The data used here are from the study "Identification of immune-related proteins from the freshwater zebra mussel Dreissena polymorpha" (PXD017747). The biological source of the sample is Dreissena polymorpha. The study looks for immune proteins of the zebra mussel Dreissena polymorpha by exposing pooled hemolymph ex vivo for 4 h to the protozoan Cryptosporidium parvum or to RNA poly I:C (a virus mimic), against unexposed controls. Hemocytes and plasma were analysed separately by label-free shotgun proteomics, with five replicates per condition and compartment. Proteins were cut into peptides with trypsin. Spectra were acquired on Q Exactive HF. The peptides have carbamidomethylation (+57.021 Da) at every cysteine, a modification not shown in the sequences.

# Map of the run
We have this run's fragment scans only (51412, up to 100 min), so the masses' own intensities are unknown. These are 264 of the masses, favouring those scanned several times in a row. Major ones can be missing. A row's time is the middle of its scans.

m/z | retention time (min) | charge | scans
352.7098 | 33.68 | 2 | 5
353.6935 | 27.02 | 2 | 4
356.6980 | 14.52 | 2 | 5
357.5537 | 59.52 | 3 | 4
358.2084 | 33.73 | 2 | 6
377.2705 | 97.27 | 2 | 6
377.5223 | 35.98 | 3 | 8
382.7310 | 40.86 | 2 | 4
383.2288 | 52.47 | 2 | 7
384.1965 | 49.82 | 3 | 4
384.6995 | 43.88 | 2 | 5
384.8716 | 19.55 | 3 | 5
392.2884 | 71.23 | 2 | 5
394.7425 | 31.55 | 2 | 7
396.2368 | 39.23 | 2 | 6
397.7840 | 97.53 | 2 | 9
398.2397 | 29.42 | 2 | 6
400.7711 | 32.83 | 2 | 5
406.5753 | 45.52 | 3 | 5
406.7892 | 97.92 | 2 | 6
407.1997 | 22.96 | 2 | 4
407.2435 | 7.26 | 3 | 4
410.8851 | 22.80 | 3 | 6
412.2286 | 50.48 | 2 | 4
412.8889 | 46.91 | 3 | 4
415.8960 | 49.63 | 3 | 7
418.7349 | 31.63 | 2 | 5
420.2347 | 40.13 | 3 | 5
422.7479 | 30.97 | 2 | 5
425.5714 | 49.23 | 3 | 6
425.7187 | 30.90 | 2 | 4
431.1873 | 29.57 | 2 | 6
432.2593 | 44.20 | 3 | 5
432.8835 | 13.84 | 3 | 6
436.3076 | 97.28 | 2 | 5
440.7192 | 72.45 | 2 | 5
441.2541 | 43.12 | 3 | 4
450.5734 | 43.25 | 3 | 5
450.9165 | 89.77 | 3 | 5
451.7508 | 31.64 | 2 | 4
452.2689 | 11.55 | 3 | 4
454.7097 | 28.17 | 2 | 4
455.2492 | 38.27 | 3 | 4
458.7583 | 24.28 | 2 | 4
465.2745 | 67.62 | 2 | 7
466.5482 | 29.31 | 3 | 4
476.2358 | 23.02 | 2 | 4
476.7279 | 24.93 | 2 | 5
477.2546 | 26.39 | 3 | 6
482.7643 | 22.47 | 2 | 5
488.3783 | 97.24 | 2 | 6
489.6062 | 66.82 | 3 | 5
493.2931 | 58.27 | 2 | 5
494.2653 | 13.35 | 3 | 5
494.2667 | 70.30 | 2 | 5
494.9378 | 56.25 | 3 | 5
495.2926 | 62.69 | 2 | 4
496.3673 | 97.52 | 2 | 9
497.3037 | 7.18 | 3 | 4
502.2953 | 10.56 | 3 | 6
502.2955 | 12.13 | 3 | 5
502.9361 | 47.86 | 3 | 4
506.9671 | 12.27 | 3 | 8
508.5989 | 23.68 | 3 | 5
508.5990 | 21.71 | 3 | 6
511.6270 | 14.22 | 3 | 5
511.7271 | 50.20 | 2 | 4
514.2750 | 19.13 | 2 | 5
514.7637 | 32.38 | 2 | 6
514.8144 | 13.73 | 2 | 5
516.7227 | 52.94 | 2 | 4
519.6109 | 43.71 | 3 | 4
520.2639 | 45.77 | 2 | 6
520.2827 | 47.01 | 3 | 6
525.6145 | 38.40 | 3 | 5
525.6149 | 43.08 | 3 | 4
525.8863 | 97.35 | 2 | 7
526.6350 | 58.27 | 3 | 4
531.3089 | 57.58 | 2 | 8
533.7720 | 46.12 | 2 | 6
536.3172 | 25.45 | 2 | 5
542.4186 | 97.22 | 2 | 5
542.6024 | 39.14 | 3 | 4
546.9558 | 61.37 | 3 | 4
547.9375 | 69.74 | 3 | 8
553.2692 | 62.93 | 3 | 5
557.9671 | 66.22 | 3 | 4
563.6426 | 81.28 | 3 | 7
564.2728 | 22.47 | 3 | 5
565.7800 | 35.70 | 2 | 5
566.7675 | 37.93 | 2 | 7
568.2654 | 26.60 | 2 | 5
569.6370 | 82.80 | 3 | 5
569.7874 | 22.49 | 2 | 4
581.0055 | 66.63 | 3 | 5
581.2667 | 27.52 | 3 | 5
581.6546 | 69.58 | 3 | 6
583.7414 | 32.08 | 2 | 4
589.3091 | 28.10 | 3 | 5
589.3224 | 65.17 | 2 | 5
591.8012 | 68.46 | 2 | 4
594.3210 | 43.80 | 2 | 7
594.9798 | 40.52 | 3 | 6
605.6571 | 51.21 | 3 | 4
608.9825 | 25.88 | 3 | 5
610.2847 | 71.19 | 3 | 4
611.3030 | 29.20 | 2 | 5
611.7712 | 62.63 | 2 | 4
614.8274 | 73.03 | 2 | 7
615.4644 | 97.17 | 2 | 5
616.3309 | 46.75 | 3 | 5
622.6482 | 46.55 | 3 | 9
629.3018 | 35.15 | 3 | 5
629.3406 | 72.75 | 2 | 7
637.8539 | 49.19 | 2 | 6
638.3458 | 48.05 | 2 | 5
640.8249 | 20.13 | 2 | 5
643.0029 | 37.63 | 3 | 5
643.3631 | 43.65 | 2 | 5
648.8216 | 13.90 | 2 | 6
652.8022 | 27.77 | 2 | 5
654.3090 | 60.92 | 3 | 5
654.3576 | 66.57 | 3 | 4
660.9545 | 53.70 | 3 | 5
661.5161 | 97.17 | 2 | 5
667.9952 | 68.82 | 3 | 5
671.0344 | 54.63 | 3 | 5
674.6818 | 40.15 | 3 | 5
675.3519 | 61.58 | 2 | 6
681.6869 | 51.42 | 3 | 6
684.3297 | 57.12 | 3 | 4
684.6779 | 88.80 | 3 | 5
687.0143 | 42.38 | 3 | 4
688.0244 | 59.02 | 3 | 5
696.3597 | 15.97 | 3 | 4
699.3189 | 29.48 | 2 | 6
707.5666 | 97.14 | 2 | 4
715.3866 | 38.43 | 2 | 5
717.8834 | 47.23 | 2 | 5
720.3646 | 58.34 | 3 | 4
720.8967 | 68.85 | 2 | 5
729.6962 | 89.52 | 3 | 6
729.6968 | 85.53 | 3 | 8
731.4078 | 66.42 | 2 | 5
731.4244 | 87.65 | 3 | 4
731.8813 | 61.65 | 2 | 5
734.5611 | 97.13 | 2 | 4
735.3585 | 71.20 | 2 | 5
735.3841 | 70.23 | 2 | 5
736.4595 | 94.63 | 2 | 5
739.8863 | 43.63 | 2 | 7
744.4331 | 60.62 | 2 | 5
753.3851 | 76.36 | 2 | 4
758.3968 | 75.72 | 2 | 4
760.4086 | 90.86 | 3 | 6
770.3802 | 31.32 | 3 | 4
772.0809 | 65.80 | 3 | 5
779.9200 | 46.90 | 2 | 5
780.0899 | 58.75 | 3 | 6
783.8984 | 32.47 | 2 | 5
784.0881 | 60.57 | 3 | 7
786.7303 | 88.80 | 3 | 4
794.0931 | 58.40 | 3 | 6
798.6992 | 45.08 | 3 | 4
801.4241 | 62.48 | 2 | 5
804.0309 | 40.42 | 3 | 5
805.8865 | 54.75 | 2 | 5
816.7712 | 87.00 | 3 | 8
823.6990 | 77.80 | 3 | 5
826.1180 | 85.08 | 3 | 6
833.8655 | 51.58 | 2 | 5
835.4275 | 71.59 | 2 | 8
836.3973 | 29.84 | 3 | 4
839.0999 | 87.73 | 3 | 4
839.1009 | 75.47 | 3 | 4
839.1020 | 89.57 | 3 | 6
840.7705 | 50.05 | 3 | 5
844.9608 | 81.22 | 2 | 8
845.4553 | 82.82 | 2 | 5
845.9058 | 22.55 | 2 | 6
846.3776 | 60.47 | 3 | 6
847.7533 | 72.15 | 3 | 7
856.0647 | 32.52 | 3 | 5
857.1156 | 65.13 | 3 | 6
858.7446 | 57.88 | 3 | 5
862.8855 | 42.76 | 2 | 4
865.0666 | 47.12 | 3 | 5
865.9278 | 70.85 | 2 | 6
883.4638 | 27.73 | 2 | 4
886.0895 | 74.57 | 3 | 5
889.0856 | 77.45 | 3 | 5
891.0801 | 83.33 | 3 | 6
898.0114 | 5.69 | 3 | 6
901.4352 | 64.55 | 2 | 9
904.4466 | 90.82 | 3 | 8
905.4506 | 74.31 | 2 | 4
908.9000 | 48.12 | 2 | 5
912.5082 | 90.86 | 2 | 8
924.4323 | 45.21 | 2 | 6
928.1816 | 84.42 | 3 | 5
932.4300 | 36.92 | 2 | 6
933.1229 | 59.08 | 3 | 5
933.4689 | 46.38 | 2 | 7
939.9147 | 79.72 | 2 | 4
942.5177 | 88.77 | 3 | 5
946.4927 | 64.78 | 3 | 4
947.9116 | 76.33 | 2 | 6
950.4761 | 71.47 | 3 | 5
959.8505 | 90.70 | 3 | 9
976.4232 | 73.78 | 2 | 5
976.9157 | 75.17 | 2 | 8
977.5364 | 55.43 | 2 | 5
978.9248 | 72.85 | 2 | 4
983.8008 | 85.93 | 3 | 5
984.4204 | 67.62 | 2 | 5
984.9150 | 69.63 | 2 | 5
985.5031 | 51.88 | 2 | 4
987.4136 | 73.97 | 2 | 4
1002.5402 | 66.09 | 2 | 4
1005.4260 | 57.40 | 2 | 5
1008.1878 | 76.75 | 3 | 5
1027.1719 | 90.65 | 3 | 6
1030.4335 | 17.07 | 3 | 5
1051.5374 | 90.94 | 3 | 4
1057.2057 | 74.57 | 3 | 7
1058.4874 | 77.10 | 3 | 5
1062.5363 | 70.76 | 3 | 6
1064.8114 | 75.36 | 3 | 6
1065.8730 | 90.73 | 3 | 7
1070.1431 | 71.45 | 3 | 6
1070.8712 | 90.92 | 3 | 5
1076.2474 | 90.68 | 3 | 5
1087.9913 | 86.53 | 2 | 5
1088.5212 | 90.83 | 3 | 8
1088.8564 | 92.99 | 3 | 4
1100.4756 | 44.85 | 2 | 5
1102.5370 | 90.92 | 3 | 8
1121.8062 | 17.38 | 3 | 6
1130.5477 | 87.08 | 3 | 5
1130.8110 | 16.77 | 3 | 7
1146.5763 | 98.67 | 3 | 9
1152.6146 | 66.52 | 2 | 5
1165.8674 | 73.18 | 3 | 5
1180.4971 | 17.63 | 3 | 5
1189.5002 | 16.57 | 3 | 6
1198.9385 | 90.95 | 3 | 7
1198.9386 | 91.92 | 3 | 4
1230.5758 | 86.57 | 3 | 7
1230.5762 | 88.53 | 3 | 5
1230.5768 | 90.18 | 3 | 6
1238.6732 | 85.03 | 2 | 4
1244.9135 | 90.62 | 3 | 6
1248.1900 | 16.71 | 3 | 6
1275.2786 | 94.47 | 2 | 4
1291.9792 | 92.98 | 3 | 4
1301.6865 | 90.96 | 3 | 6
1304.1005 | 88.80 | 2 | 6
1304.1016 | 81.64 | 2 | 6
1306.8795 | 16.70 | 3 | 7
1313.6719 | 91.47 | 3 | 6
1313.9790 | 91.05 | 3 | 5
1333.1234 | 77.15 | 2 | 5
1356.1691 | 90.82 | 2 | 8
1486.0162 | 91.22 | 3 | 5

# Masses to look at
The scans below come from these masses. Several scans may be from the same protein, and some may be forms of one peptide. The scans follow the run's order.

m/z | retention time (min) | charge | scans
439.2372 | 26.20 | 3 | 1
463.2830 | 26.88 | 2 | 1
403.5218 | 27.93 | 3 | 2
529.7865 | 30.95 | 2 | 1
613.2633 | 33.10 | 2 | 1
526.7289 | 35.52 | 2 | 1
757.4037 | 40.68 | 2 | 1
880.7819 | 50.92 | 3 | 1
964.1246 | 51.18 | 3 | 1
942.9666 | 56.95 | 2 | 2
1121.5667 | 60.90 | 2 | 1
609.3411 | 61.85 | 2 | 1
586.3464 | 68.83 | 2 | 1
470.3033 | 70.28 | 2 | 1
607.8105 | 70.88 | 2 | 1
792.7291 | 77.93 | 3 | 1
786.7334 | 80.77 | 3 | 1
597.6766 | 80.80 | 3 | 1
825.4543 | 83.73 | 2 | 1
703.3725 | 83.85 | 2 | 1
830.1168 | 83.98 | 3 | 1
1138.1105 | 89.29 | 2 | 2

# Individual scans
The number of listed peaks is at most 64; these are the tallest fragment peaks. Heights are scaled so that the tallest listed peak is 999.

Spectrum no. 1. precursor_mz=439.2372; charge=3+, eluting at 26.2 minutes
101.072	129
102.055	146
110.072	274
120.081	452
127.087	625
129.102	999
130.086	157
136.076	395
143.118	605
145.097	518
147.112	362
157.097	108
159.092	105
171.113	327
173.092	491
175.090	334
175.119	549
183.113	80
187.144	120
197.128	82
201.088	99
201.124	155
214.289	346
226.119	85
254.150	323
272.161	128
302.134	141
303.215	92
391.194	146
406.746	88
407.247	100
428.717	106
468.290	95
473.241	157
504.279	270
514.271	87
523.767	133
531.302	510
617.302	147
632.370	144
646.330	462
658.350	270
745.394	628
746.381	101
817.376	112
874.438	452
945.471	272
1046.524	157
Leading candidate: VGLTAEVDNNRK, 99%
From: Uncharacterized protein (DPMN_027211, A0A9D4RFA4)
Peak identities:
101.072	129	?
102.055	146	immonium E
110.072	274	?
120.081	452	?
127.087	625	?
129.102	999	a2+
130.086	157	y1-NH3+
136.076	395	?
143.118	605	?
145.097	518	?
147.112	362	y1+
157.097	108	b2+
159.092	105	?
171.113	327	?
173.092	491	?
175.090	334	?
175.119	549	?
183.113	80	?
187.144	120	?
197.128	82	?
201.088	99	?
201.124	155	?
214.289	346	?
226.119	85	?
254.150	323	int(GLT-H2O)
272.161	128	int(GLT)
302.134	141	int(TAE)
303.215	92	y2+
391.194	146	?
406.746	88	?
407.247	100	?
428.717	106	y7-H2O++
468.290	95	?
473.241	157	y8++
504.279	270	?
514.271	87	y4-NH3+
523.767	133	y9++
531.302	510	y4+
617.302	147	?
632.370	144	?
646.330	462	y5+
658.350	270	precursor++
745.394	628	y6+
746.381	101	?
817.376	112	?
874.438	452	y7+
945.471	272	y8+
1046.524	157	y9+

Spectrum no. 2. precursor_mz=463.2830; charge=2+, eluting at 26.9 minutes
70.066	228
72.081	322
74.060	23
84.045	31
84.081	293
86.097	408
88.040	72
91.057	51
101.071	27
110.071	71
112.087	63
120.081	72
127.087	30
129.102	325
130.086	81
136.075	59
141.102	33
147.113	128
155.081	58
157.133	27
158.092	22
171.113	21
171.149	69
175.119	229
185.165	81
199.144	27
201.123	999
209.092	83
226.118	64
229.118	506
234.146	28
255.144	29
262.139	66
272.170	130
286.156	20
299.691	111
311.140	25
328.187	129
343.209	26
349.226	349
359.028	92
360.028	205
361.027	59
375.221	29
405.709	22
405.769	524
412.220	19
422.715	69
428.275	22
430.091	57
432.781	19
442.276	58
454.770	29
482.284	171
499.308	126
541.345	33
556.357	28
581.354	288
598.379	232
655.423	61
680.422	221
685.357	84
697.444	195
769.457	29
Leading candidate: DIVVARPR, 99%
From: Vacuolar protein sorting-associated protein 41 homolog (DPMN_060078, A0A9D4C4Y4)
Peak identities:
70.066	228	immonium P
72.081	322	immonium V
74.060	23	?
84.045	31	?
84.081	293	?
86.097	408	immonium L/I
88.040	72	a1+
91.057	51	?
101.071	27	?
110.071	71	?
112.087	63	immonium R-NH3
120.081	72	?
127.087	30	?
129.102	325	?
130.086	81	?
136.075	59	?
141.102	33	?
147.113	128	?
155.081	58	?
157.133	27	?
158.092	22	y1-NH3+
171.113	21	int(VA)
171.149	69	int(VV-CO)
175.119	229	y1+
185.165	81	?
199.144	27	int(VV)
201.123	999	a2+
209.092	83	?
226.118	64	?
229.118	506	b2+
234.146	28	?
255.144	29	y2-NH3+
262.139	66	?
272.170	130	y2+
286.156	20	?
299.691	111	y5++
311.140	25	?
328.187	129	b3+
343.209	26	?
349.226	349	y6++
359.028	92	?
360.028	205	?
361.027	59	?
375.221	29	?
405.709	22	?
405.769	524	y7++
412.220	19	?
422.715	69	?
428.275	22	y3+
430.091	57	?
432.781	19	?
442.276	58	?
454.770	29	precursor-NH3++
482.284	171	y4-NH3+
499.308	126	y4+
541.345	33	?
556.357	28	?
581.354	288	y5-NH3+
598.379	232	y5+
655.423	61	?
680.422	221	y6-NH3+
685.357	84	?
697.444	195	y6+
769.457	29	?

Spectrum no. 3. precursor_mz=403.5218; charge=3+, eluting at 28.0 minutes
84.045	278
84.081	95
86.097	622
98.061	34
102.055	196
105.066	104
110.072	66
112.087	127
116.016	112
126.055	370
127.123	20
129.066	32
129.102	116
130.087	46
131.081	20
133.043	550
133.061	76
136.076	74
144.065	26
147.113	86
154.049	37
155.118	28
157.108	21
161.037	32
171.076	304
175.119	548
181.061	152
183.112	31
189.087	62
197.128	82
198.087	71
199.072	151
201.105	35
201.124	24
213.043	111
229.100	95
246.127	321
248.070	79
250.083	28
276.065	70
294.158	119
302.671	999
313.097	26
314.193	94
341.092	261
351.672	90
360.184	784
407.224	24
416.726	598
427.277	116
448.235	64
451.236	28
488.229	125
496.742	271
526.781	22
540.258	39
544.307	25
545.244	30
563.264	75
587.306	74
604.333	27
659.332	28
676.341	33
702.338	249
Leading candidate: ESCIDCLRR, 99%
From: Uncharacterized protein (DPMN_027211, A0A9D4RFA4)
Peak identities:
84.045	278	immonium E-H2O
84.081	95	?
86.097	622	immonium L/I
98.061	34	?
102.055	196	a1+
105.066	104	?
110.072	66	?
112.087	127	immonium R-NH3
116.016	112	?
126.055	370	?
127.123	20	?
129.066	32	?
129.102	116	?
130.087	46	?
131.081	20	?
133.043	550	immonium C(cam)
133.061	76	?
136.076	74	?
144.065	26	?
147.113	86	?
154.049	37	?
155.118	28	?
157.108	21	y1-H2O+
161.037	32	?
171.076	304	?
175.119	548	y1+
181.061	152	?
183.112	31	?
189.087	62	a2+
197.128	82	?
198.087	71	?
199.072	151	b2-H2O+
201.105	35	?
201.124	24	?
213.043	111	?
229.100	95	?
246.127	321	?
248.070	79	int(SC)
250.083	28	?
276.065	70	int(DC)
294.158	119	y4-NH3++
302.671	999	y4++
313.097	26	?
314.193	94	y2-NH3+
341.092	261	?
351.672	90	y5-NH3++
360.184	784	y5++
407.224	24	?
416.726	598	y6++
427.277	116	y3-NH3+
448.235	64	?
451.236	28	?
488.229	125	y7-NH3++
496.742	271	y7++
526.781	22	?
540.258	39	y8++
544.307	25	?
545.244	30	?
563.264	75	?
587.306	74	y4-NH3+
604.333	27	y4+
659.332	28	?
676.341	33	?
702.338	249	y5-NH3+

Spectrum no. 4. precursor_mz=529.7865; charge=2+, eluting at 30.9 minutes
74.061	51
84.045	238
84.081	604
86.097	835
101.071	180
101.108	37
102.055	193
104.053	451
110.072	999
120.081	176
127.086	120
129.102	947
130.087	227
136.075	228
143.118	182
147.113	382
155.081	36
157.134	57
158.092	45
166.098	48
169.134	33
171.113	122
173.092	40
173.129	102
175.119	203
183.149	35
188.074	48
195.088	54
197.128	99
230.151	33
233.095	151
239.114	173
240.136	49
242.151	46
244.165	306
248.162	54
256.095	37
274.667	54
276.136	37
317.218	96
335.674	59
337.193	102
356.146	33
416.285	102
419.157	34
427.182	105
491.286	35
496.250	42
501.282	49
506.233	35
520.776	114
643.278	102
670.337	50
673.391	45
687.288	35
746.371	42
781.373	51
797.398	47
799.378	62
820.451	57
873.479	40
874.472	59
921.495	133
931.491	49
Leading candidate: HTFQEVGLK, 99%
From: Vacuolar protein sorting-associated protein 41 homolog (DPMN_060078, A0A9D4C4Y4)
Peak identities:
74.061	51	immonium T
84.045	238	immonium E-H2O
84.081	604	immonium K-NH3
86.097	835	immonium L/I
101.071	180	immonium Q
101.108	37	immonium K
102.055	193	immonium E
104.053	451	?
110.072	999	immonium H
120.081	176	immonium F
127.086	120	?
129.102	947	y1-H2O+
130.087	227	y1-NH3+
136.075	228	?
143.118	182	?
147.113	382	y1+
155.081	36	?
157.134	57	?
158.092	45	?
166.098	48	?
169.134	33	?
171.113	122	?
173.092	40	?
173.129	102	?
175.119	203	?
183.149	35	?
188.074	48	?
195.088	54	?
197.128	99	?
230.151	33	?
233.095	151	?
239.114	173	b2+
240.136	49	?
242.151	46	?
244.165	306	?
248.162	54	?
256.095	37	?
274.667	54	?
276.136	37	?
317.218	96	y3+
335.674	59	?
337.193	102	y6++
356.146	33	?
416.285	102	y4+
419.157	34	?
427.182	105	?
491.286	35	?
496.250	42	?
501.282	49	?
506.233	35	?
520.776	114	precursor-H2O++
643.278	102	b5+
670.337	50	?
673.391	45	y6+
687.288	35	?
746.371	42	?
781.373	51	b7-H2O+
797.398	47	?
799.378	62	b7+
820.451	57	y7+
873.479	40	?
874.472	59	?
921.495	133	y8+
931.491	49	?

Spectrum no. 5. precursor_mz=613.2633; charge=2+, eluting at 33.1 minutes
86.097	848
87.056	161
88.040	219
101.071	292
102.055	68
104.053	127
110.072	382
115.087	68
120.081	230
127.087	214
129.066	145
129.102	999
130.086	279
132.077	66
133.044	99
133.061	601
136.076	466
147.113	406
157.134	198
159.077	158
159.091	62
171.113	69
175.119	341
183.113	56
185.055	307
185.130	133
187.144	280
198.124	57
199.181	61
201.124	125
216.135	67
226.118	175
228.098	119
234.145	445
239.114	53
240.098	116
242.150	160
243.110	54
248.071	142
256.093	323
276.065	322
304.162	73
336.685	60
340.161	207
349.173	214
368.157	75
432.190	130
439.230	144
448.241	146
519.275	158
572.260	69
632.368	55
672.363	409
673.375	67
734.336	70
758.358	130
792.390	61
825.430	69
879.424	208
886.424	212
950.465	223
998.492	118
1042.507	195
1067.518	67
Leading candidate: DCASCLAVDSK, 99%
From: Vacuolar protein sorting-associated protein 41 homolog (DPMN_060078, A0A9D4C4Y4)
Peak identities:
86.097	848	immonium L/I
87.056	161	?
88.040	219	a1+
101.071	292	?
102.055	68	?
104.053	127	?
110.072	382	?
115.087	68	?
120.081	230	?
127.087	214	?
129.066	145	?
129.102	999	y1-H2O+
130.086	279	y1-NH3+
132.077	66	?
133.044	99	immonium C(cam)
133.061	601	?
136.076	466	?
147.113	406	y1+
157.134	198	?
159.077	158	?
159.091	62	?
171.113	69	?
175.119	341	?
183.113	56	?
185.055	307	?
185.130	133	?
187.144	280	?
198.124	57	?
199.181	61	?
201.124	125	?
216.135	67	y2-H2O+
226.118	175	?
228.098	119	?
234.145	445	y2+
239.114	53	?
240.098	116	?
242.150	160	?
243.110	54	?
248.071	142	a2+
256.093	323	?
276.065	322	b2+
304.162	73	?
336.685	60	?
340.161	207	?
349.173	214	y3+
368.157	75	?
432.190	130	int(ASCL)
439.230	144	?
448.241	146	y4+
519.275	158	y5+
572.260	69	?
632.368	55	y6+
672.363	409	?
673.375	67	?
734.336	70	?
758.358	130	?
792.390	61	y7+
825.430	69	?
879.424	208	y8+
886.424	212	?
950.465	223	y9+
998.492	118	?
1042.507	195	?
1067.518	67	?

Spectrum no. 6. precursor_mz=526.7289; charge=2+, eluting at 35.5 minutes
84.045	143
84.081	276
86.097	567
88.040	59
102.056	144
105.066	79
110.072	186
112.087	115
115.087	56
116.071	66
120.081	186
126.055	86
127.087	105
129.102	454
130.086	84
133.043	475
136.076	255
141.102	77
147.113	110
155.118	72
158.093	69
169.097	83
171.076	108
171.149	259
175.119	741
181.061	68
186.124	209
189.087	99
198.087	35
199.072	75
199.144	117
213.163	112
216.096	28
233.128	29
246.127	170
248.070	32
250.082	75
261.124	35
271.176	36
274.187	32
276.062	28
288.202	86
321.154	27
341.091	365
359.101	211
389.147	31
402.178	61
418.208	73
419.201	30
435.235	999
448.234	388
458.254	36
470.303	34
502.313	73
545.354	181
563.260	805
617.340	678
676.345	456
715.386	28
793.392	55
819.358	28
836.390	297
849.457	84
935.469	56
Leading candidate: ESCIDCLR, 99%
From: Uncharacterized protein (DPMN_027211, A0A9D4RFA4)
Peak identities:
84.045	143	immonium E-H2O
84.081	276	?
86.097	567	immonium L/I
88.040	59	immonium D
102.056	144	a1+
105.066	79	?
110.072	186	?
112.087	115	immonium R-NH3
115.087	56	?
116.071	66	?
120.081	186	?
126.055	86	?
127.087	105	?
129.102	454	?
130.086	84	?
133.043	475	immonium C(cam)
136.076	255	?
141.102	77	?
147.113	110	?
155.118	72	?
158.093	69	y1-NH3+
169.097	83	?
171.076	108	?
171.149	259	?
175.119	741	y1+
181.061	68	?
186.124	209	?
189.087	99	a2+
198.087	35	?
199.072	75	b2-H2O+
199.144	117	?
213.163	112	?
216.096	28	?
233.128	29	?
246.127	170	?
248.070	32	?
250.082	75	?
261.124	35	?
271.176	36	y2-NH3+
274.187	32	?
276.062	28	?
288.202	86	y2+
321.154	27	?
341.091	365	?
359.101	211	b3-H2O+
389.147	31	int(CID)
402.178	61	?
418.208	73	?
419.201	30	?
435.235	999	?
448.234	388	y3+
458.254	36	?
470.303	34	?
502.313	73	?
545.354	181	?
563.260	805	y4+
617.340	678	?
676.345	456	y5+
715.386	28	?
793.392	55	?
819.358	28	?
836.390	297	?
849.457	84	?
935.469	56	?

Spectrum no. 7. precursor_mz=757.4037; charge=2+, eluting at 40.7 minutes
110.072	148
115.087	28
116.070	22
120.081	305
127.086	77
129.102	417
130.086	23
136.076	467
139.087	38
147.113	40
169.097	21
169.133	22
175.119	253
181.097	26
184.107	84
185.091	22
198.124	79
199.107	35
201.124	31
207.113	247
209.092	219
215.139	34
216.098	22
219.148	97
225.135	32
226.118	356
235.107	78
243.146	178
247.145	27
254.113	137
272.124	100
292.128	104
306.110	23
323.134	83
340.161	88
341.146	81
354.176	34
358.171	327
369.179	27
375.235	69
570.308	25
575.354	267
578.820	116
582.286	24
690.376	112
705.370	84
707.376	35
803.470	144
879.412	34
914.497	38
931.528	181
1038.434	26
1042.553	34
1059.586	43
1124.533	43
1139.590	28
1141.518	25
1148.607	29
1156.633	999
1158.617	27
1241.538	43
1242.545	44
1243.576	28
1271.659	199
Leading candidate: NKDPQQLDSLSIR, 99%
From: Small nuclear ribonucleoprotein Sm D1 (DPMN_171208, A0A9D4DXN8)
Peak identities:
110.072	148	?
115.087	28	?
116.070	22	?
120.081	305	?
127.086	77	?
129.102	417	?
130.086	23	?
136.076	467	?
139.087	38	?
147.113	40	?
169.097	21	?
169.133	22	?
175.119	253	y1+
181.097	26	?
184.107	84	?
185.091	22	?
198.124	79	?
199.107	35	?
201.124	31	int(SL)
207.113	247	?
209.092	219	?
215.139	34	?
216.098	22	?
219.148	97	?
225.135	32	b2-H2O+
226.118	356	b2-NH3+
235.107	78	?
243.146	178	b2+
247.145	27	?
254.113	137	?
272.124	100	?
292.128	104	?
306.110	23	?
323.134	83	?
340.161	88	b3-H2O+
341.146	81	b3-NH3+
354.176	34	int(PQQ)
358.171	327	b3+
369.179	27	?
375.235	69	y3+
570.308	25	y10-NH3++
575.354	267	y5+
578.820	116	y10++
582.286	24	int(PQQLD)
690.376	112	y6+
705.370	84	?
707.376	35	?
803.470	144	y7+
879.412	34	?
914.497	38	y8-NH3+
931.528	181	y8+
1038.434	26	?
1042.553	34	y9-NH3+
1059.586	43	y9+
1124.533	43	?
1139.590	28	b10+
1141.518	25	?
1148.607	29	?
1156.633	999	y10+
1158.617	27	?
1241.538	43	?
1242.545	44	?
1243.576	28	?
1271.659	199	y11+

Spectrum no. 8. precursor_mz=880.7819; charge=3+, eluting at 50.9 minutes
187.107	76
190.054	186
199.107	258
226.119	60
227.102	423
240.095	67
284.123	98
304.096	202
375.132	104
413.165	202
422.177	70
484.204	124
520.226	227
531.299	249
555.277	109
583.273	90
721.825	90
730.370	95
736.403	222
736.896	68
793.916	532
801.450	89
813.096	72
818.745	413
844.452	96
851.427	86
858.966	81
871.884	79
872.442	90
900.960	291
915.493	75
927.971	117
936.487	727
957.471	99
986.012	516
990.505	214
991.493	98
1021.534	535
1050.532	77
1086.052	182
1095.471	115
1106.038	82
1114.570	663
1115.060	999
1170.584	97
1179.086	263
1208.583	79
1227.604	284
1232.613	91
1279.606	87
Leading candidate: VSPEGEAVAVDDRVGLTAEVDNNRK, 99%
From: Uncharacterized protein (DPMN_027211, A0A9D4RFA4)
Peak identities:
187.107	76	b2+
190.054	186	?
199.107	258	int(PE-CO)
226.119	60	?
227.102	423	int(PE)
240.095	67	?
284.123	98	int(PEG)
304.096	202	?
375.132	104	?
413.165	202	int(PEGE)
422.177	70	?
484.204	124	int(PEGEA)
520.226	227	?
531.299	249	y4+
555.277	109	?
583.273	90	int(PEGEAV)
721.825	90	?
730.370	95	?
736.403	222	y13++
736.896	68	?
793.916	532	y14++
801.450	89	?
813.096	72	?
818.745	413	y23+++
844.452	96	?
851.427	86	y15++
858.966	81	?
871.884	79	?
872.442	90	?
900.960	291	y16++
915.493	75	?
927.971	117	y17-NH3++
936.487	727	y17++
957.471	99	?
986.012	516	y18++
990.505	214	?
991.493	98	?
1021.534	535	y19++
1050.532	77	?
1086.052	182	y20++
1095.471	115	?
1106.038	82	y21-NH3++
1114.570	663	y21++
1115.060	999	?
1170.584	97	y22-NH3++
1179.086	263	y22++
1208.583	79	?
1227.604	284	y23++
1232.613	91	?
1279.606	87	?

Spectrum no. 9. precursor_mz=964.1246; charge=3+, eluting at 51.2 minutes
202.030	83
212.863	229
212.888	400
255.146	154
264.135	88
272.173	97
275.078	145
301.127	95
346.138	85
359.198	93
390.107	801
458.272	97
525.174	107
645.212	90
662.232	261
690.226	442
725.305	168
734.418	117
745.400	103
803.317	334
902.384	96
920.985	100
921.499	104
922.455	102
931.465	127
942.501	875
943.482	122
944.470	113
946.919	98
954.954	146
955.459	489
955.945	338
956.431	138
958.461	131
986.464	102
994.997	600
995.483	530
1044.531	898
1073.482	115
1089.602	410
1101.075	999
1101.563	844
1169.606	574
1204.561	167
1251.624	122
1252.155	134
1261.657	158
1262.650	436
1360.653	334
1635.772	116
Leading candidate: CNDYHLVQQNEREDNQLYIVSPR, 99%
From: Vacuolar protein sorting-associated protein 41 homolog (DPMN_060078, A0A9D4C4Y4)
Peak identities:
202.030	83	?
212.863	229	?
212.888	400	?
255.146	154	y2-NH3+
264.135	88	?
272.173	97	y2+
275.078	145	b2+
301.127	95	?
346.138	85	?
359.198	93	y3+
390.107	801	b3+
458.272	97	y4+
525.174	107	?
645.212	90	?
662.232	261	a5+
690.226	442	b5+
725.305	168	?
734.418	117	y6+
745.400	103	y12++
803.317	334	b6+
902.384	96	b7+
920.985	100	?
921.499	104	?
922.455	102	y15-NH3++
931.465	127	?
942.501	875	?
943.482	122	?
944.470	113	?
946.919	98	?
954.954	146	?
955.459	489	?
955.945	338	?
956.431	138	?
958.461	131	precursor-NH3+++
986.464	102	y16-NH3++
994.997	600	y16++
995.483	530	?
1044.531	898	y17++
1073.482	115	?
1089.602	410	y9+
1101.075	999	y18++
1101.563	844	?
1169.606	574	y19++
1204.561	167	?
1251.624	122	?
1252.155	134	?
1261.657	158	?
1262.650	436	?
1360.653	334	?
1635.772	116	?

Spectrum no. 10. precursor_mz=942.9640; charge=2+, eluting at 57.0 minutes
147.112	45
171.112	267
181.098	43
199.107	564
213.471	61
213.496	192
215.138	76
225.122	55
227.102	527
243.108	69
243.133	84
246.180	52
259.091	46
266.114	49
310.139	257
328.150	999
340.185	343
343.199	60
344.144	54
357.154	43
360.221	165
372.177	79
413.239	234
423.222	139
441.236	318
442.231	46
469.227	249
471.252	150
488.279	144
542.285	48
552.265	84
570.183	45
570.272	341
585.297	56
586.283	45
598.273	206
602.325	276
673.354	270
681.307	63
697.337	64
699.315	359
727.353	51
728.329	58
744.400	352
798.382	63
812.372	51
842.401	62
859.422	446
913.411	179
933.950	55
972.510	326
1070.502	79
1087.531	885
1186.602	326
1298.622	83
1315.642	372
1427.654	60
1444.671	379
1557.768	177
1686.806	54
Leading candidate: TPELEEVDIDAANQNVK, 99%
From: Uncharacterized protein (DPMN_027211, A0A9D4RFA4)
Peak identities:
147.112	45	y1+
171.112	267	a2+
181.098	43	b2-H2O+
199.107	564	b2+
213.471	61	?
213.496	192	?
215.138	76	int(EL-CO)
225.122	55	int(EL-H2O)
227.102	527	int(PE)
243.108	69	int(NQ)
243.133	84	int(EL)
246.180	52	y2+
259.091	46	int(EE)
266.114	49	?
310.139	257	b3-H2O+
328.150	999	b3+
340.185	343	int(PEL)
343.199	60	y3-NH3+
344.144	54	int(EVD)
357.154	43	?
360.221	165	y3+
372.177	79	int(ELE)
413.239	234	a4+
423.222	139	b4-H2O+
441.236	318	b4+
442.231	46	?
469.227	249	int(PELE)
471.252	150	y4-NH3+
488.279	144	y4+
542.285	48	?
552.265	84	b5-H2O+
570.183	45	?
570.272	341	b5+
585.297	56	y5-NH3+
586.283	45	?
598.273	206	int(PELEE)
602.325	276	y5+
673.354	270	y6+
681.307	63	b6-H2O+
697.337	64	int(PELEEV)
699.315	359	b6+
727.353	51	?
728.329	58	?
744.400	352	y7+
798.382	63	b7+
812.372	51	?
842.401	62	y8-NH3+
859.422	446	y8+
913.411	179	b8+
933.950	55	precursor-H2O++
972.510	326	y9+
1070.502	79	y10-NH3+
1087.531	885	y10+
1186.602	326	y11+
1298.622	83	y12-NH3+
1315.642	372	y12+
1427.654	60	y13-NH3+
1444.671	379	y13+
1557.768	177	y14+
1686.806	54	y15+

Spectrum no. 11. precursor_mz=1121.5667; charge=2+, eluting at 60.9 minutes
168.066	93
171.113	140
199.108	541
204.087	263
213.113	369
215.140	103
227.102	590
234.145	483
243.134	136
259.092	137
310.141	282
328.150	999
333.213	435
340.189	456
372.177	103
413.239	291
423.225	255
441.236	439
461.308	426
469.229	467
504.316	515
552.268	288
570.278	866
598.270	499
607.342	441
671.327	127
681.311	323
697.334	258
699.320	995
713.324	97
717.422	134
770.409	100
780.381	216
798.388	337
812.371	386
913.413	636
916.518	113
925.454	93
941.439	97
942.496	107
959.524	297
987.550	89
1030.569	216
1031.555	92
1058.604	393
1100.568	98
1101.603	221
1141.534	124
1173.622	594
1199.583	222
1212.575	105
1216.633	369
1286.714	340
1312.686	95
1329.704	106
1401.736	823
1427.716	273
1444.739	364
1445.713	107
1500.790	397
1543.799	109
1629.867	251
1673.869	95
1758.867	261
Against scan 10, this peptide measures about 357.21 Da heavier. Recurring here: that scan's b2+, b3+, b4+, b5+, b6+, b7+ and b8+. Moved by the same mass: scan 10's y1+ to 504.32 (y4+ here), y3+ to 717.42 (y6+ here), y5+ to 959.52 (y8+ here), y6+ to 1030.57 (y9+ here), y7+ to 1101.60 (y10+ here).
Leading candidate: TPELEEVDIDAANQNVK[Carbamyl]VSK, 90%
From: Uncharacterized protein (DPMN_027211, A0A9D4RFA4)
Peak identities:
168.066	93	?
171.113	140	a2+
199.108	541	b2+
204.087	263	?
213.113	369	?
215.140	103	int(EL-CO)
227.102	590	int(PE)
234.145	483	y2+
243.134	136	int(EL)
259.092	137	int(EE)
310.141	282	b3-H2O+
328.150	999	b3+
333.213	435	y3+
340.189	456	int(PEL)
372.177	103	int(ELE)
413.239	291	a4+
423.225	255	b4-H2O+
441.236	439	b4+
461.308	426	?
469.229	467	int(PELE)
504.316	515	y4+
552.268	288	b5-H2O+
570.278	866	b5+
598.270	499	int(PELEE)
607.342	441	?
671.327	127	a6+
681.311	323	b6-H2O+
697.334	258	?
699.320	995	b6+
713.324	97	?
717.422	134	y6+
770.409	100	?
780.381	216	b7-H2O+
798.388	337	b7+
812.371	386	?
913.413	636	b8+
916.518	113	?
925.454	93	?
941.439	97	?
942.496	107	y8-NH3+
959.524	297	y8+
987.550	89	?
1030.569	216	y9+
1031.555	92	?
1058.604	393	?
1100.568	98	?
1101.603	221	y10+
1141.534	124	b10+
1173.622	594	?
1199.583	222	y11-NH3+
1212.575	105	b11+
1216.633	369	y11+
1286.714	340	?
1312.686	95	y12-NH3+
1329.704	106	y12+
1401.736	823	?
1427.716	273	y13-NH3+
1444.739	364	y13+
1445.713	107	?
1500.790	397	?
1543.799	109	y14+
1629.867	251	?
1673.869	95	?
1758.867	261	?

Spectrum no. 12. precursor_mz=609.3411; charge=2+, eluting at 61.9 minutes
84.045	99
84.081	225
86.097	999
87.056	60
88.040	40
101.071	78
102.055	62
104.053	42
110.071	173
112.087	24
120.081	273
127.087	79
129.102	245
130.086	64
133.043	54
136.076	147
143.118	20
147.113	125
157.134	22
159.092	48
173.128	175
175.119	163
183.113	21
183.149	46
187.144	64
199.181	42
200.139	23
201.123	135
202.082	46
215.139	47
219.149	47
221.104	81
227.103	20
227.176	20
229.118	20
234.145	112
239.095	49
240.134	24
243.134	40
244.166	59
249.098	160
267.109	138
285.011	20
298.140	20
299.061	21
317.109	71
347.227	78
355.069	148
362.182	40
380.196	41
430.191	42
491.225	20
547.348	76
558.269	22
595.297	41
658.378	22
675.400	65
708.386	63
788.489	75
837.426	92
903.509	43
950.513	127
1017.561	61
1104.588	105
Leading candidate: ISNDLQSILSK, 99%
From: Vacuolar protein sorting-associated protein 41 homolog (DPMN_060078, A0A9D4C4Y4)
Peak identities:
84.045	99	immonium Q-NH3
84.081	225	immonium K-NH3
86.097	999	immonium L/I
87.056	60	immonium N
88.040	40	immonium D
101.071	78	immonium Q
102.055	62	?
104.053	42	?
110.071	173	?
112.087	24	?
120.081	273	?
127.087	79	?
129.102	245	y1-H2O+
130.086	64	y1-NH3+
133.043	54	?
136.076	147	?
143.118	20	?
147.113	125	y1+
157.134	22	?
159.092	48	?
173.128	175	a2+
175.119	163	?
183.113	21	b2-H2O+
183.149	46	?
187.144	64	?
199.181	42	?
200.139	23	?
201.123	135	b2+
202.082	46	?
215.139	47	?
219.149	47	?
221.104	81	?
227.103	20	?
227.176	20	?
229.118	20	?
234.145	112	y2+
239.095	49	?
240.134	24	?
243.134	40	?
244.166	59	?
249.098	160	?
267.109	138	?
285.011	20	?
298.140	20	b3-NH3+
299.061	21	?
317.109	71	int(SND)
347.227	78	y3+
355.069	148	?
362.182	40	?
380.196	41	?
430.191	42	b4+
491.225	20	?
547.348	76	y5+
558.269	22	?
595.297	41	?
658.378	22	y6-NH3+
675.400	65	y6+
708.386	63	?
788.489	75	y7+
837.426	92	?
903.509	43	y8+
950.513	127	?
1017.561	61	y9+
1104.588	105	y10+

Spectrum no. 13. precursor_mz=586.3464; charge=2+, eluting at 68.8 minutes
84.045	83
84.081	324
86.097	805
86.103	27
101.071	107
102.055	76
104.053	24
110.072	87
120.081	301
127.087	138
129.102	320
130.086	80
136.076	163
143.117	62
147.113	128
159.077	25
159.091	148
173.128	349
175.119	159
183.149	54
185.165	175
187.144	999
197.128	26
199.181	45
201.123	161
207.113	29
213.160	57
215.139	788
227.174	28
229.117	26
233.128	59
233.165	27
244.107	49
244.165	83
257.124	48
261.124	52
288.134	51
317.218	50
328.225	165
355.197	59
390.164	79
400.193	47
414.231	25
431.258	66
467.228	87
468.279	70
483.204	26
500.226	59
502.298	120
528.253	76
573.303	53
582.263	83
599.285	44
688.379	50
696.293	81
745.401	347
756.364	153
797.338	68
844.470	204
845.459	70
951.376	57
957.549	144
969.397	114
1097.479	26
Leading candidate: TLLVGWANAVK, 99%
From: Vacuolar protein sorting-associated protein 41 homolog (DPMN_060078, A0A9D4C4Y4)
Peak identities:
84.045	83	?
84.081	324	immonium K-NH3
86.097	805	immonium L/I
86.103	27	?
101.071	107	?
102.055	76	?
104.053	24	?
110.072	87	?
120.081	301	?
127.087	138	?
129.102	320	y1-H2O+
130.086	80	y1-NH3+
136.076	163	?
143.117	62	?
147.113	128	y1+
159.077	25	?
159.091	148	immonium W
173.128	349	?
175.119	159	?
183.149	54	?
185.165	175	int(LV-CO)
187.144	999	a2+
197.128	26	b2-H2O+
199.181	45	int(LL-CO)
201.123	161	?
207.113	29	?
213.160	57	int(LV)
215.139	788	b2+
227.174	28	int(LL)
229.117	26	?
233.128	59	?
233.165	27	?
244.107	49	int(GW)
244.165	83	?
257.124	48	int(ANA)
261.124	52	?
288.134	51	?
317.218	50	y3+
328.225	165	b3+
355.197	59	?
390.164	79	?
400.193	47	?
414.231	25	y4-NH3+
431.258	66	y4+
467.228	87	?
468.279	70	?
483.204	26	?
500.226	59	?
502.298	120	y5+
528.253	76	?
573.303	53	?
582.263	83	?
599.285	44	?
688.379	50	y6+
696.293	81	?
745.401	347	y7+
756.364	153	?
797.338	68	?
844.470	204	y8+
845.459	70	?
951.376	57	?
957.549	144	y9+
969.397	114	?
1097.479	26	?

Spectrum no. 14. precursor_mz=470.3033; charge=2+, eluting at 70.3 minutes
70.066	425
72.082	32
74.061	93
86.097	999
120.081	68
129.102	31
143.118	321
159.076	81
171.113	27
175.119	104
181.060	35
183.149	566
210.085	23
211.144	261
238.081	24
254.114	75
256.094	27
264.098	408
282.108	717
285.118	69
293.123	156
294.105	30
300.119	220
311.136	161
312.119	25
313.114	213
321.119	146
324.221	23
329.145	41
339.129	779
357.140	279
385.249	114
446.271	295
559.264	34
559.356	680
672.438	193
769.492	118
Leading candidate: GLPILGTLR, 85%
From: Uncharacterized protein (DPMN_062442, A0A9D4C8T1)
Peak identities:
70.066	425	immonium P
72.082	32	?
74.061	93	immonium T
86.097	999	immonium L/I
120.081	68	?
129.102	31	?
143.118	321	a2+
159.076	81	int(GT)
171.113	27	b2+
175.119	104	y1+
181.060	35	?
183.149	566	int(LP-CO)
210.085	23	?
211.144	261	int(LP)
238.081	24	?
254.114	75	?
256.094	27	?
264.098	408	?
282.108	717	?
285.118	69	?
293.123	156	?
294.105	30	?
300.119	220	?
311.136	161	?
312.119	25	?
313.114	213	?
321.119	146	?
324.221	23	?
329.145	41	?
339.129	779	?
357.140	279	?
385.249	114	y7++
446.271	295	y4+
559.264	34	?
559.356	680	y5+
672.438	193	y6+
769.492	118	y7+

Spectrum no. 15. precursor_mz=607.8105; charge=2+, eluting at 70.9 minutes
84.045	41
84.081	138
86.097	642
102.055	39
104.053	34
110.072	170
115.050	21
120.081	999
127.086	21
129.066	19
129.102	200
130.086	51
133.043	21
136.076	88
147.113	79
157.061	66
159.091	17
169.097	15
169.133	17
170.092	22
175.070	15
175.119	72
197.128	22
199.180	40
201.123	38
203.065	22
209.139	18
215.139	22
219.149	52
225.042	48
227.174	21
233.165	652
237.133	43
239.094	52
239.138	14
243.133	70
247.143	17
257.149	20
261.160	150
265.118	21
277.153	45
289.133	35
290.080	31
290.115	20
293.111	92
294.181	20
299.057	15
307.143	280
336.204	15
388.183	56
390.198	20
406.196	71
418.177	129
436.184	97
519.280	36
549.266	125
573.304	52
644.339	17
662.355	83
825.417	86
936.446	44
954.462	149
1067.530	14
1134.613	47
Leading candidate: FIEYLLECK, 99%
From: Vacuolar protein sorting-associated protein 41 homolog (DPMN_060078, A0A9D4C4Y4)
Peak identities:
84.045	41	immonium E-H2O
84.081	138	immonium K-NH3
86.097	642	immonium L/I
102.055	39	immonium E
104.053	34	?
110.072	170	?
115.050	21	?
120.081	999	immonium F
127.086	21	?
129.066	19	?
129.102	200	y1-H2O+
130.086	51	y1-NH3+
133.043	21	immonium C(cam)
136.076	88	immonium Y
147.113	79	y1+
157.061	66	?
159.091	17	?
169.097	15	?
169.133	17	?
170.092	22	?
175.070	15	?
175.119	72	?
197.128	22	?
199.180	40	int(LL-CO)
201.123	38	?
203.065	22	?
209.139	18	?
215.139	22	int(IE-CO)
219.149	52	?
225.042	48	?
227.174	21	int(LL)
233.165	652	a2+
237.133	43	?
239.094	52	?
239.138	14	?
243.133	70	int(IE)
247.143	17	?
257.149	20	?
261.160	150	b2+
265.118	21	int(EY-CO)
277.153	45	int(YL)
289.133	35	y2-H2O+
290.080	31	int(EC)
290.115	20	y2-NH3+
293.111	92	int(EY)
294.181	20	?
299.057	15	?
307.143	280	y2+
336.204	15	?
388.183	56	?
390.198	20	b3+
406.196	71	int(IEY)
418.177	129	y3-H2O+
436.184	97	y3+
519.280	36	int(IEYL)
549.266	125	y4+
573.304	52	?
644.339	17	y5-H2O+
662.355	83	y5+
825.417	86	y6+
936.446	44	y7-H2O+
954.462	149	y7+
1067.530	14	?
1134.613	47	?

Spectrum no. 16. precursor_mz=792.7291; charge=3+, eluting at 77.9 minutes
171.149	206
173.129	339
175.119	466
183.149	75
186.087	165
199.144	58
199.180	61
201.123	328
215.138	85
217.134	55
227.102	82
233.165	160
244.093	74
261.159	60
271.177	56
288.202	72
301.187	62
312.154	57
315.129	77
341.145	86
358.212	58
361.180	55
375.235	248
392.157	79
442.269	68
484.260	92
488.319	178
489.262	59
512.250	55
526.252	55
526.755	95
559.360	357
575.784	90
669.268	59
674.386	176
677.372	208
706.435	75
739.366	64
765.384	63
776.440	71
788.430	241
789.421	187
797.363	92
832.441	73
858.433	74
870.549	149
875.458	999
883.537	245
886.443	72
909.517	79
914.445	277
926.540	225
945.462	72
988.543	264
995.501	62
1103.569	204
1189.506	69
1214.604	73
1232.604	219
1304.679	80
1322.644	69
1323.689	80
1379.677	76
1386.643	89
Leading candidate: VVKPFM[Oxidation]NYFEDISNDALSIR via the M+2 peak, 98%
From: Vacuolar protein sorting-associated protein 41 homolog (DPMN_060078, A0A9D4C4Y4)
Peak identities:
171.149	206	a2+
173.129	339	int(IS-CO)
175.119	466	y1+
183.149	75	?
186.087	165	?
199.144	58	b2+
199.180	61	?
201.123	328	int(IS)
215.138	85	?
217.134	55	?
227.102	82	?
233.165	160	?
244.093	74	?
261.159	60	?
271.177	56	y2-NH3+
288.202	72	y2+
301.187	62	?
312.154	57	?
315.129	77	?
341.145	86	?
358.212	58	y3-NH3+
361.180	55	?
375.235	248	y3+
392.157	79	?
442.269	68	?
484.260	92	?
488.319	178	y4+
489.262	59	?
512.250	55	?
526.252	55	?
526.755	95	?
559.360	357	y5+
575.784	90	?
669.268	59	int(PFM[Oxidation]NY)
674.386	176	y6+
677.372	208	?
706.435	75	?
739.366	64	?
765.384	63	?
776.440	71	?
788.430	241	y7+
789.421	187	?
797.363	92	?
832.441	73	b7+
858.433	74	y8-NH3+
870.549	149	?
875.458	999	y8+
883.537	245	?
886.443	72	?
909.517	79	?
914.445	277	?
926.540	225	?
945.462	72	?
988.543	264	y9+
995.501	62	b8+
1103.569	204	y10+
1189.506	69	?
1214.604	73	y11-H2O+
1232.604	219	y11+
1304.679	80	?
1322.644	69	b11-CH4SO+
1323.689	80	?
1379.677	76	y12+
1386.643	89	b11+

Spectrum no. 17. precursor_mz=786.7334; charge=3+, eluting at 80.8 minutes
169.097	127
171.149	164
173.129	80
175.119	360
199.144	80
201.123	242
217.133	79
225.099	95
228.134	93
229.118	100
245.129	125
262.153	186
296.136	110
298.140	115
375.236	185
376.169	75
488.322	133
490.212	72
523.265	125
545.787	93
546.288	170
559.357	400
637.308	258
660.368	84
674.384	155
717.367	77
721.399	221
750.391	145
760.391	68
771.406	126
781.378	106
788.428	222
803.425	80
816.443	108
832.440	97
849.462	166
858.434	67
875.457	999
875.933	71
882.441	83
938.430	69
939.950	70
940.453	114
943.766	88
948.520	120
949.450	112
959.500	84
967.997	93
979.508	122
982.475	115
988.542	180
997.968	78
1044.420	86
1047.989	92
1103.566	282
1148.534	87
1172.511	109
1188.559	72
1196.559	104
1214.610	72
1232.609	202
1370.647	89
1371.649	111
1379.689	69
Leading candidate: VVKPFMNYFEDISNDALSIR, 99%
From: Vacuolar protein sorting-associated protein 41 homolog (DPMN_060078, A0A9D4C4Y4)
Peak identities:
169.097	127	?
171.149	164	a2+
173.129	80	int(IS-CO)
175.119	360	y1+
199.144	80	b2+
201.123	242	int(IS)
217.133	79	int(PF-CO)
225.099	95	?
228.134	93	?
229.118	100	int(DI)
245.129	125	int(PF)
262.153	186	?
296.136	110	?
298.140	115	?
375.236	185	y3+
376.169	75	int(PFM)
488.322	133	y4+
490.212	72	int(PFMN)
523.265	125	?
545.787	93	?
546.288	170	?
559.357	400	y5+
637.308	258	?
660.368	84	?
674.384	155	y6+
717.367	77	?
721.399	221	?
750.391	145	?
760.391	68	?
771.406	126	y7-NH3+
781.378	106	?
788.428	222	y7+
803.425	80	?
816.443	108	b7+
832.440	97	?
849.462	166	?
858.434	67	y8-NH3+
875.457	999	y8+
875.933	71	?
882.441	83	?
938.430	69	?
939.950	70	?
940.453	114	?
943.766	88	?
948.520	120	?
949.450	112	?
959.500	84	?
967.997	93	?
979.508	122	b8+
982.475	115	?
988.542	180	y9+
997.968	78	?
1044.420	86	?
1047.989	92	?
1103.566	282	y10+
1148.534	87	?
1172.511	109	?
1188.559	72	?
1196.559	104	?
1214.610	72	y11-H2O+
1232.609	202	y11+
1370.647	89	b11+
1371.649	111	b11+ 13C
1379.689	69	y12+

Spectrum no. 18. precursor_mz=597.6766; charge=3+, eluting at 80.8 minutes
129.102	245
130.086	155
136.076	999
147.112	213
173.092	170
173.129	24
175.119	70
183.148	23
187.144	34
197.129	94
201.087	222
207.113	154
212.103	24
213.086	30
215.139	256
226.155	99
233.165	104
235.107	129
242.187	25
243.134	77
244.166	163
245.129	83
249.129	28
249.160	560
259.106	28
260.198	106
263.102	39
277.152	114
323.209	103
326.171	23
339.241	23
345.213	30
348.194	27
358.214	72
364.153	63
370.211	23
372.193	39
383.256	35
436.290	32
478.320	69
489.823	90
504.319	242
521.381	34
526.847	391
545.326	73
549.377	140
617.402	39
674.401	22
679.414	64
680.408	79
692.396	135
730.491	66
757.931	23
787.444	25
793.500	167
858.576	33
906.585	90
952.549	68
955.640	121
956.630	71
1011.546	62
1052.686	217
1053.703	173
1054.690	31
Leading candidate: LYAEFDPPKLLPFLK, 99%
From: Vacuolar protein sorting-associated protein 41 homolog (DPMN_060078, A0A9D4C4Y4)
Peak identities:
129.102	245	y1-H2O+
130.086	155	y1-NH3+
136.076	999	immonium Y
147.112	213	y1+
173.092	170	int(AE-CO)
173.129	24	?
175.119	70	?
183.148	23	?
187.144	34	?
197.129	94	?
201.087	222	int(AE)
207.113	154	int(YA-CO)
212.103	24	?
213.086	30	int(DP)
215.139	256	?
226.155	99	int(PK)
233.165	104	?
235.107	129	int(YA)
242.187	25	y2-H2O+
243.134	77	?
244.166	163	?
245.129	83	int(PF)
249.129	28	?
249.160	560	a2+
259.106	28	?
260.198	106	y2+
263.102	39	int(FD)
277.152	114	b2+
323.209	103	int(PPK)
326.171	23	?
339.241	23	int(PKL)
345.213	30	?
348.194	27	b3+
358.214	72	int(LPF)
364.153	63	int(YAE)
370.211	23	?
372.193	39	?
383.256	35	?
436.290	32	int(PPKL)
478.320	69	y8++
489.823	90	?
504.319	242	y4+
521.381	34	?
526.847	391	y9++
545.326	73	?
549.377	140	int(PPKLL)
617.402	39	y5+
674.401	22	?
679.414	64	?
680.408	79	?
692.396	135	?
730.491	66	y6+
757.931	23	y13++
787.444	25	?
793.500	167	?
858.576	33	y7+
906.585	90	?
952.549	68	?
955.640	121	y8+
956.630	71	?
1011.546	62	?
1052.686	217	y9+
1053.703	173	?
1054.690	31	?

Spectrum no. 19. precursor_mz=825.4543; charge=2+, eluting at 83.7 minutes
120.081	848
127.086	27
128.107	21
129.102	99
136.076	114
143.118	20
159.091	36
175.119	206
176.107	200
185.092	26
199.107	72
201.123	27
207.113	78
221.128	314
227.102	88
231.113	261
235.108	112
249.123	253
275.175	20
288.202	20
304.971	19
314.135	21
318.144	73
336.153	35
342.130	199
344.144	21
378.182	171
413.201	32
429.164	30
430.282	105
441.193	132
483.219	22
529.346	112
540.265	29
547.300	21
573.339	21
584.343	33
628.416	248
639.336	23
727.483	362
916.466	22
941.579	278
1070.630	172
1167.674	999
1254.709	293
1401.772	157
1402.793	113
Leading candidate: FTFSPEDVVVVAALR, 90%
From: Uncharacterized protein (DPMN_062442, A0A9D4C8T1)
Peak identities:
120.081	848	immonium F
127.086	27	?
128.107	21	?
129.102	99	?
136.076	114	?
143.118	20	?
159.091	36	?
175.119	206	y1+
176.107	200	?
185.092	26	int(SP)
199.107	72	int(PE-CO)
201.123	27	?
207.113	78	int(FS-CO)
221.128	314	a2+
227.102	88	int(PE)
231.113	261	b2-H2O+
235.108	112	int(FS)
249.123	253	b2+
275.175	20	?
288.202	20	y2+
304.971	19	?
314.135	21	int(SPE)
318.144	73	int(TFS-H2O)
336.153	35	int(TFS)
342.130	199	int(PED)
344.144	21	int(EDV)
378.182	171	b3-H2O+
413.201	32	?
429.164	30	int(SPED)
430.282	105	y4+
441.193	132	?
483.219	22	b4+
529.346	112	y5+
540.265	29	int(PEDVV)
547.300	21	?
573.339	21	?
584.343	33	y11++
628.416	248	y6+
639.336	23	int(PEDVVV)
727.483	362	y7+
916.466	22	?
941.579	278	y9+
1070.630	172	y10+
1167.674	999	y11+
1254.709	293	y12+
1401.772	157	y13+
1402.793	113	?

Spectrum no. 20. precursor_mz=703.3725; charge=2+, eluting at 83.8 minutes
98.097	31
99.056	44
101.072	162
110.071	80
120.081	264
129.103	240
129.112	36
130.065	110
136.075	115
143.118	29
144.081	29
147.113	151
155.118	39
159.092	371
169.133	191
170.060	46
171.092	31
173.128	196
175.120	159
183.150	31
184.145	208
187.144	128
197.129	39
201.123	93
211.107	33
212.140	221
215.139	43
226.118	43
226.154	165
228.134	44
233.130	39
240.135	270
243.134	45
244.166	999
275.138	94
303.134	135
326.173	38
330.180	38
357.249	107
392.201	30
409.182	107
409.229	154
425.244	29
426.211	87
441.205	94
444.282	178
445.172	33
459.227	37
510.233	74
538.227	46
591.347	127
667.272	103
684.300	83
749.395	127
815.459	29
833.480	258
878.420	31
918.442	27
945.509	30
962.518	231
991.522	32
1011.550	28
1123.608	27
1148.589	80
Leading candidate: no confident match

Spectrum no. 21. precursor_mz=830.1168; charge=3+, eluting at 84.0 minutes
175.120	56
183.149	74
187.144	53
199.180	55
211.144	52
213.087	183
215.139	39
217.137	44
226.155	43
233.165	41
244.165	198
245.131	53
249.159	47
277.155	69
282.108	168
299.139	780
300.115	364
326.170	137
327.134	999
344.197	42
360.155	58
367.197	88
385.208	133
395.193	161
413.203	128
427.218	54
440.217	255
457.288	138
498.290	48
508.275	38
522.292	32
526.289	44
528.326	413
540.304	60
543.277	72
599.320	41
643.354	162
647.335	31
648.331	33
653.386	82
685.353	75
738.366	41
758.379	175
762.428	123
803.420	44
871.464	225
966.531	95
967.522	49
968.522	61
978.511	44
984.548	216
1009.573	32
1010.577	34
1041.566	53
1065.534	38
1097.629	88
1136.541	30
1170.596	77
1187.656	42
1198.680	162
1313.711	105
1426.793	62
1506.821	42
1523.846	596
Leading candidate: YYILPDSLPLDTLLIDDAPKGR, 99%
From: Small nuclear ribonucleoprotein Sm D1 (DPMN_171208, A0A9D4DXN8)
Peak identities:
175.120	56	y1+
183.149	74	int(LP-CO)
187.144	53	int(TL-CO)
199.180	55	?
211.144	52	int(LP)
213.087	183	int(PD)
215.139	39	int(TL)
217.137	44	?
226.155	43	int(PK)
233.165	41	?
244.165	198	?
245.131	53	?
249.159	47	int(YI-CO)
277.155	69	int(YI)
282.108	168	?
299.139	780	a2+
300.115	364	?
326.170	137	int(LPD)
327.134	999	b2+
344.197	42	?
360.155	58	?
367.197	88	?
385.208	133	?
395.193	161	?
413.203	128	int(LPDS)
427.218	54	int(PLDT)
440.217	255	b3+
457.288	138	y4+
498.290	48	?
508.275	38	?
522.292	32	?
526.289	44	?
528.326	413	y5+
540.304	60	int(PLDTL)
543.277	72	?
599.320	41	?
643.354	162	y6+
647.335	31	?
648.331	33	?
653.386	82	int(PLDTLL)
685.353	75	?
738.366	41	?
758.379	175	y7+
762.428	123	y14++
803.420	44	?
871.464	225	y8+
966.531	95	y9-H2O+
967.522	49	y9-NH3+
968.522	61	y18++
978.511	44	?
984.548	216	y9+
1009.573	32	?
1010.577	34	?
1041.566	53	?
1065.534	38	?
1097.629	88	y10+
1136.541	30	?
1170.596	77	?
1187.656	42	?
1198.680	162	y11+
1313.711	105	y12+
1426.793	62	y13+
1506.821	42	y14-NH3+
1523.846	596	y14+

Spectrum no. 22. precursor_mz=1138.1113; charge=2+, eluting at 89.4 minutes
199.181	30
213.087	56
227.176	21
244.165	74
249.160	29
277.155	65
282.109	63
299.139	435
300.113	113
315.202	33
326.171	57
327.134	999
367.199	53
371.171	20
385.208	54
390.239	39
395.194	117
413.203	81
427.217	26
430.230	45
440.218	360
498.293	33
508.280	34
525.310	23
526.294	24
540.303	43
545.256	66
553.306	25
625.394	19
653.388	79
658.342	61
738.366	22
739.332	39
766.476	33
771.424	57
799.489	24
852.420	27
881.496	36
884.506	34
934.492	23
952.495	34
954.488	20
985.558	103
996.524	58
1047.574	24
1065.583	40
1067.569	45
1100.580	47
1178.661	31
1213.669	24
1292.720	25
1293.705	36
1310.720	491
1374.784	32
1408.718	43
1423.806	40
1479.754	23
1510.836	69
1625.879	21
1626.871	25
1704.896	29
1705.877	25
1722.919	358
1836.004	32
Compared with scan 21, this peptide measures about 213.12 Da lighter. The peaks in common include scan 21's b2+ and b3+. Moved by the same mass: scan 21's y4+ to 244.17 (y2+ here), y5+ to 315.20 (y3+ here), y6+ to 430.23 (y4+ here), y7+ to 545.26 (y5+ here), y8+ to 658.34 (y6+ here).
Leading candidate: YYILPDSLPLDTLLIDDAPK, 99%
From: Small nuclear ribonucleoprotein Sm D1 (DPMN_171208, A0A9D4DXN8)
Peak identities:
199.181	30	int(IL-CO)
213.087	56	int(PD)
227.176	21	int(IL)
244.165	74	y2+
249.160	29	int(YI-CO)
277.155	65	int(YI)
282.109	63	?
299.139	435	a2+
300.113	113	?
315.202	33	y3+
326.171	57	int(LPD)
327.134	999	b2+
367.199	53	?
371.171	20	?
385.208	54	?
390.239	39	int(YIL)
395.194	117	?
413.203	81	y4-NH3+
427.217	26	int(PLDT)
430.230	45	y4+
440.218	360	b3+
498.293	33	?
508.280	34	?
525.310	23	a4+
526.294	24	?
540.303	43	int(PLDTL)
545.256	66	y5+
553.306	25	b4+
625.394	19	?
653.388	79	int(PLDTLL)
658.342	61	y6+
738.366	22	?
739.332	39	?
766.476	33	?
771.424	57	y7+
799.489	24	?
852.420	27	b7+
881.496	36	?
884.506	34	y8+
934.492	23	?
952.495	34	?
954.488	20	?
985.558	103	y9+
996.524	58	?
1047.574	24	y19-H2O++
1065.583	40	?
1067.569	45	?
1100.580	47	y10+
1178.661	31	?
1213.669	24	y11+
1292.720	25	y12-H2O+
1293.705	36	y12-NH3+
1310.720	491	y12+
1374.784	32	?
1408.718	43	?
1423.806	40	y13+
1479.754	23	?
1510.836	69	y14+
1625.879	21	?
1626.871	25	?
1704.896	29	y16-H2O+
1705.877	25	y16-NH3+
1722.919	358	y16+
1836.004	32	y17+

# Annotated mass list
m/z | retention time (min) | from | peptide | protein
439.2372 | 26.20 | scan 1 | VGLTAEVDNNRK | Uncharacterized protein (A0A9D4RFA4)
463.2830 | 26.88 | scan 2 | DIVVARPR | Vacuolar protein sorting-associated protein 41 homolog (A0A9D4C4Y4)
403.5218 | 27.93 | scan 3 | ESCIDCLRR | Uncharacterized protein (A0A9D4RFA4)
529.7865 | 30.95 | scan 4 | HTFQEVGLK | Vacuolar protein sorting-associated protein 41 homolog (A0A9D4C4Y4)
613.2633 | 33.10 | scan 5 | DCASCLAVDSK | Vacuolar protein sorting-associated protein 41 homolog (A0A9D4C4Y4)
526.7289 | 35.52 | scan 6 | ESCIDCLR | Uncharacterized protein (A0A9D4RFA4)
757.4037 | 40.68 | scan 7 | NKDPQQLDSLSIR | Small nuclear ribonucleoprotein Sm D1 (A0A9D4DXN8)
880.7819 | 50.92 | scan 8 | VSPEGEAVAVDDRVGLTAEVDNNRK | Uncharacterized protein (A0A9D4RFA4)
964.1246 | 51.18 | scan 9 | CNDYHLVQQNEREDNQLYIVSPR | Vacuolar protein sorting-associated protein 41 homolog (A0A9D4C4Y4)
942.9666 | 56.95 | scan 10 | TPELEEVDIDAANQNVK | Uncharacterized protein (A0A9D4RFA4)
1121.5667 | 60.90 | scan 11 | TPELEEVDIDAANQNVK[Carbamyl]VSK | Uncharacterized protein (A0A9D4RFA4)
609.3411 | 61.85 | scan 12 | ISNDLQSILSK | Vacuolar protein sorting-associated protein 41 homolog (A0A9D4C4Y4)
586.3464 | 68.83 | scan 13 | TLLVGWANAVK | Vacuolar protein sorting-associated protein 41 homolog (A0A9D4C4Y4)
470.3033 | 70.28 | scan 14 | GLPILGTLR | Uncharacterized protein (A0A9D4C8T1)
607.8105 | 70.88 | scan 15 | FIEYLLECK | Vacuolar protein sorting-associated protein 41 homolog (A0A9D4C4Y4)
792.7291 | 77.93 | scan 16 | VVKPFM[Oxidation]NYFEDISNDALSIR via the M+2 peak | Vacuolar protein sorting-associated protein 41 homolog (A0A9D4C4Y4)
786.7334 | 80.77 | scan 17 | VVKPFMNYFEDISNDALSIR | Vacuolar protein sorting-associated protein 41 homolog (A0A9D4C4Y4)
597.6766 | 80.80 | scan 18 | LYAEFDPPKLLPFLK | Vacuolar protein sorting-associated protein 41 homolog (A0A9D4C4Y4)
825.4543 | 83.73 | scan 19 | FTFSPEDVVVVAALR | Uncharacterized protein (A0A9D4C8T1)
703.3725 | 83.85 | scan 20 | unknown | -
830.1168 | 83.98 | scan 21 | YYILPDSLPLDTLLIDDAPKGR | Small nuclear ribonucleoprotein Sm D1 (A0A9D4DXN8)
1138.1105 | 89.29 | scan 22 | YYILPDSLPLDTLLIDDAPK | Small nuclear ribonucleoprotein Sm D1 (A0A9D4DXN8)

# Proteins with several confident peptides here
- Scans 1, 3, 6, 8, 10 and 11: 6 peptides of Uncharacterized protein (DPMN_027211, A0A9D4RFA4). These scans cover residues 84-128 and 131-139 of its 147 residues.
- Scans 2, 4, 5, 9, 12, 13, 15, 16, 17 and 18: 9 peptides of Vacuolar protein sorting-associated protein 41 homolog (DPMN_060078, A0A9D4C4Y4). These scans cover residues 47-68, 243-253, 324-343, 350-380, 412-429 and 639-653 of its 868 residues.
- Scans 7, 21 and 22: 3 peptides of Small nuclear ribonucleoprotein Sm D1 (DPMN_171208, A0A9D4DXN8). These scans cover residues 49-61 and 67-88 of its 125 residues.
- Scans 14 and 19: 2 peptides of Uncharacterized protein (DPMN_062442, A0A9D4C8T1). These scans cover residues 32-46 and 298-306 of its 424 residues.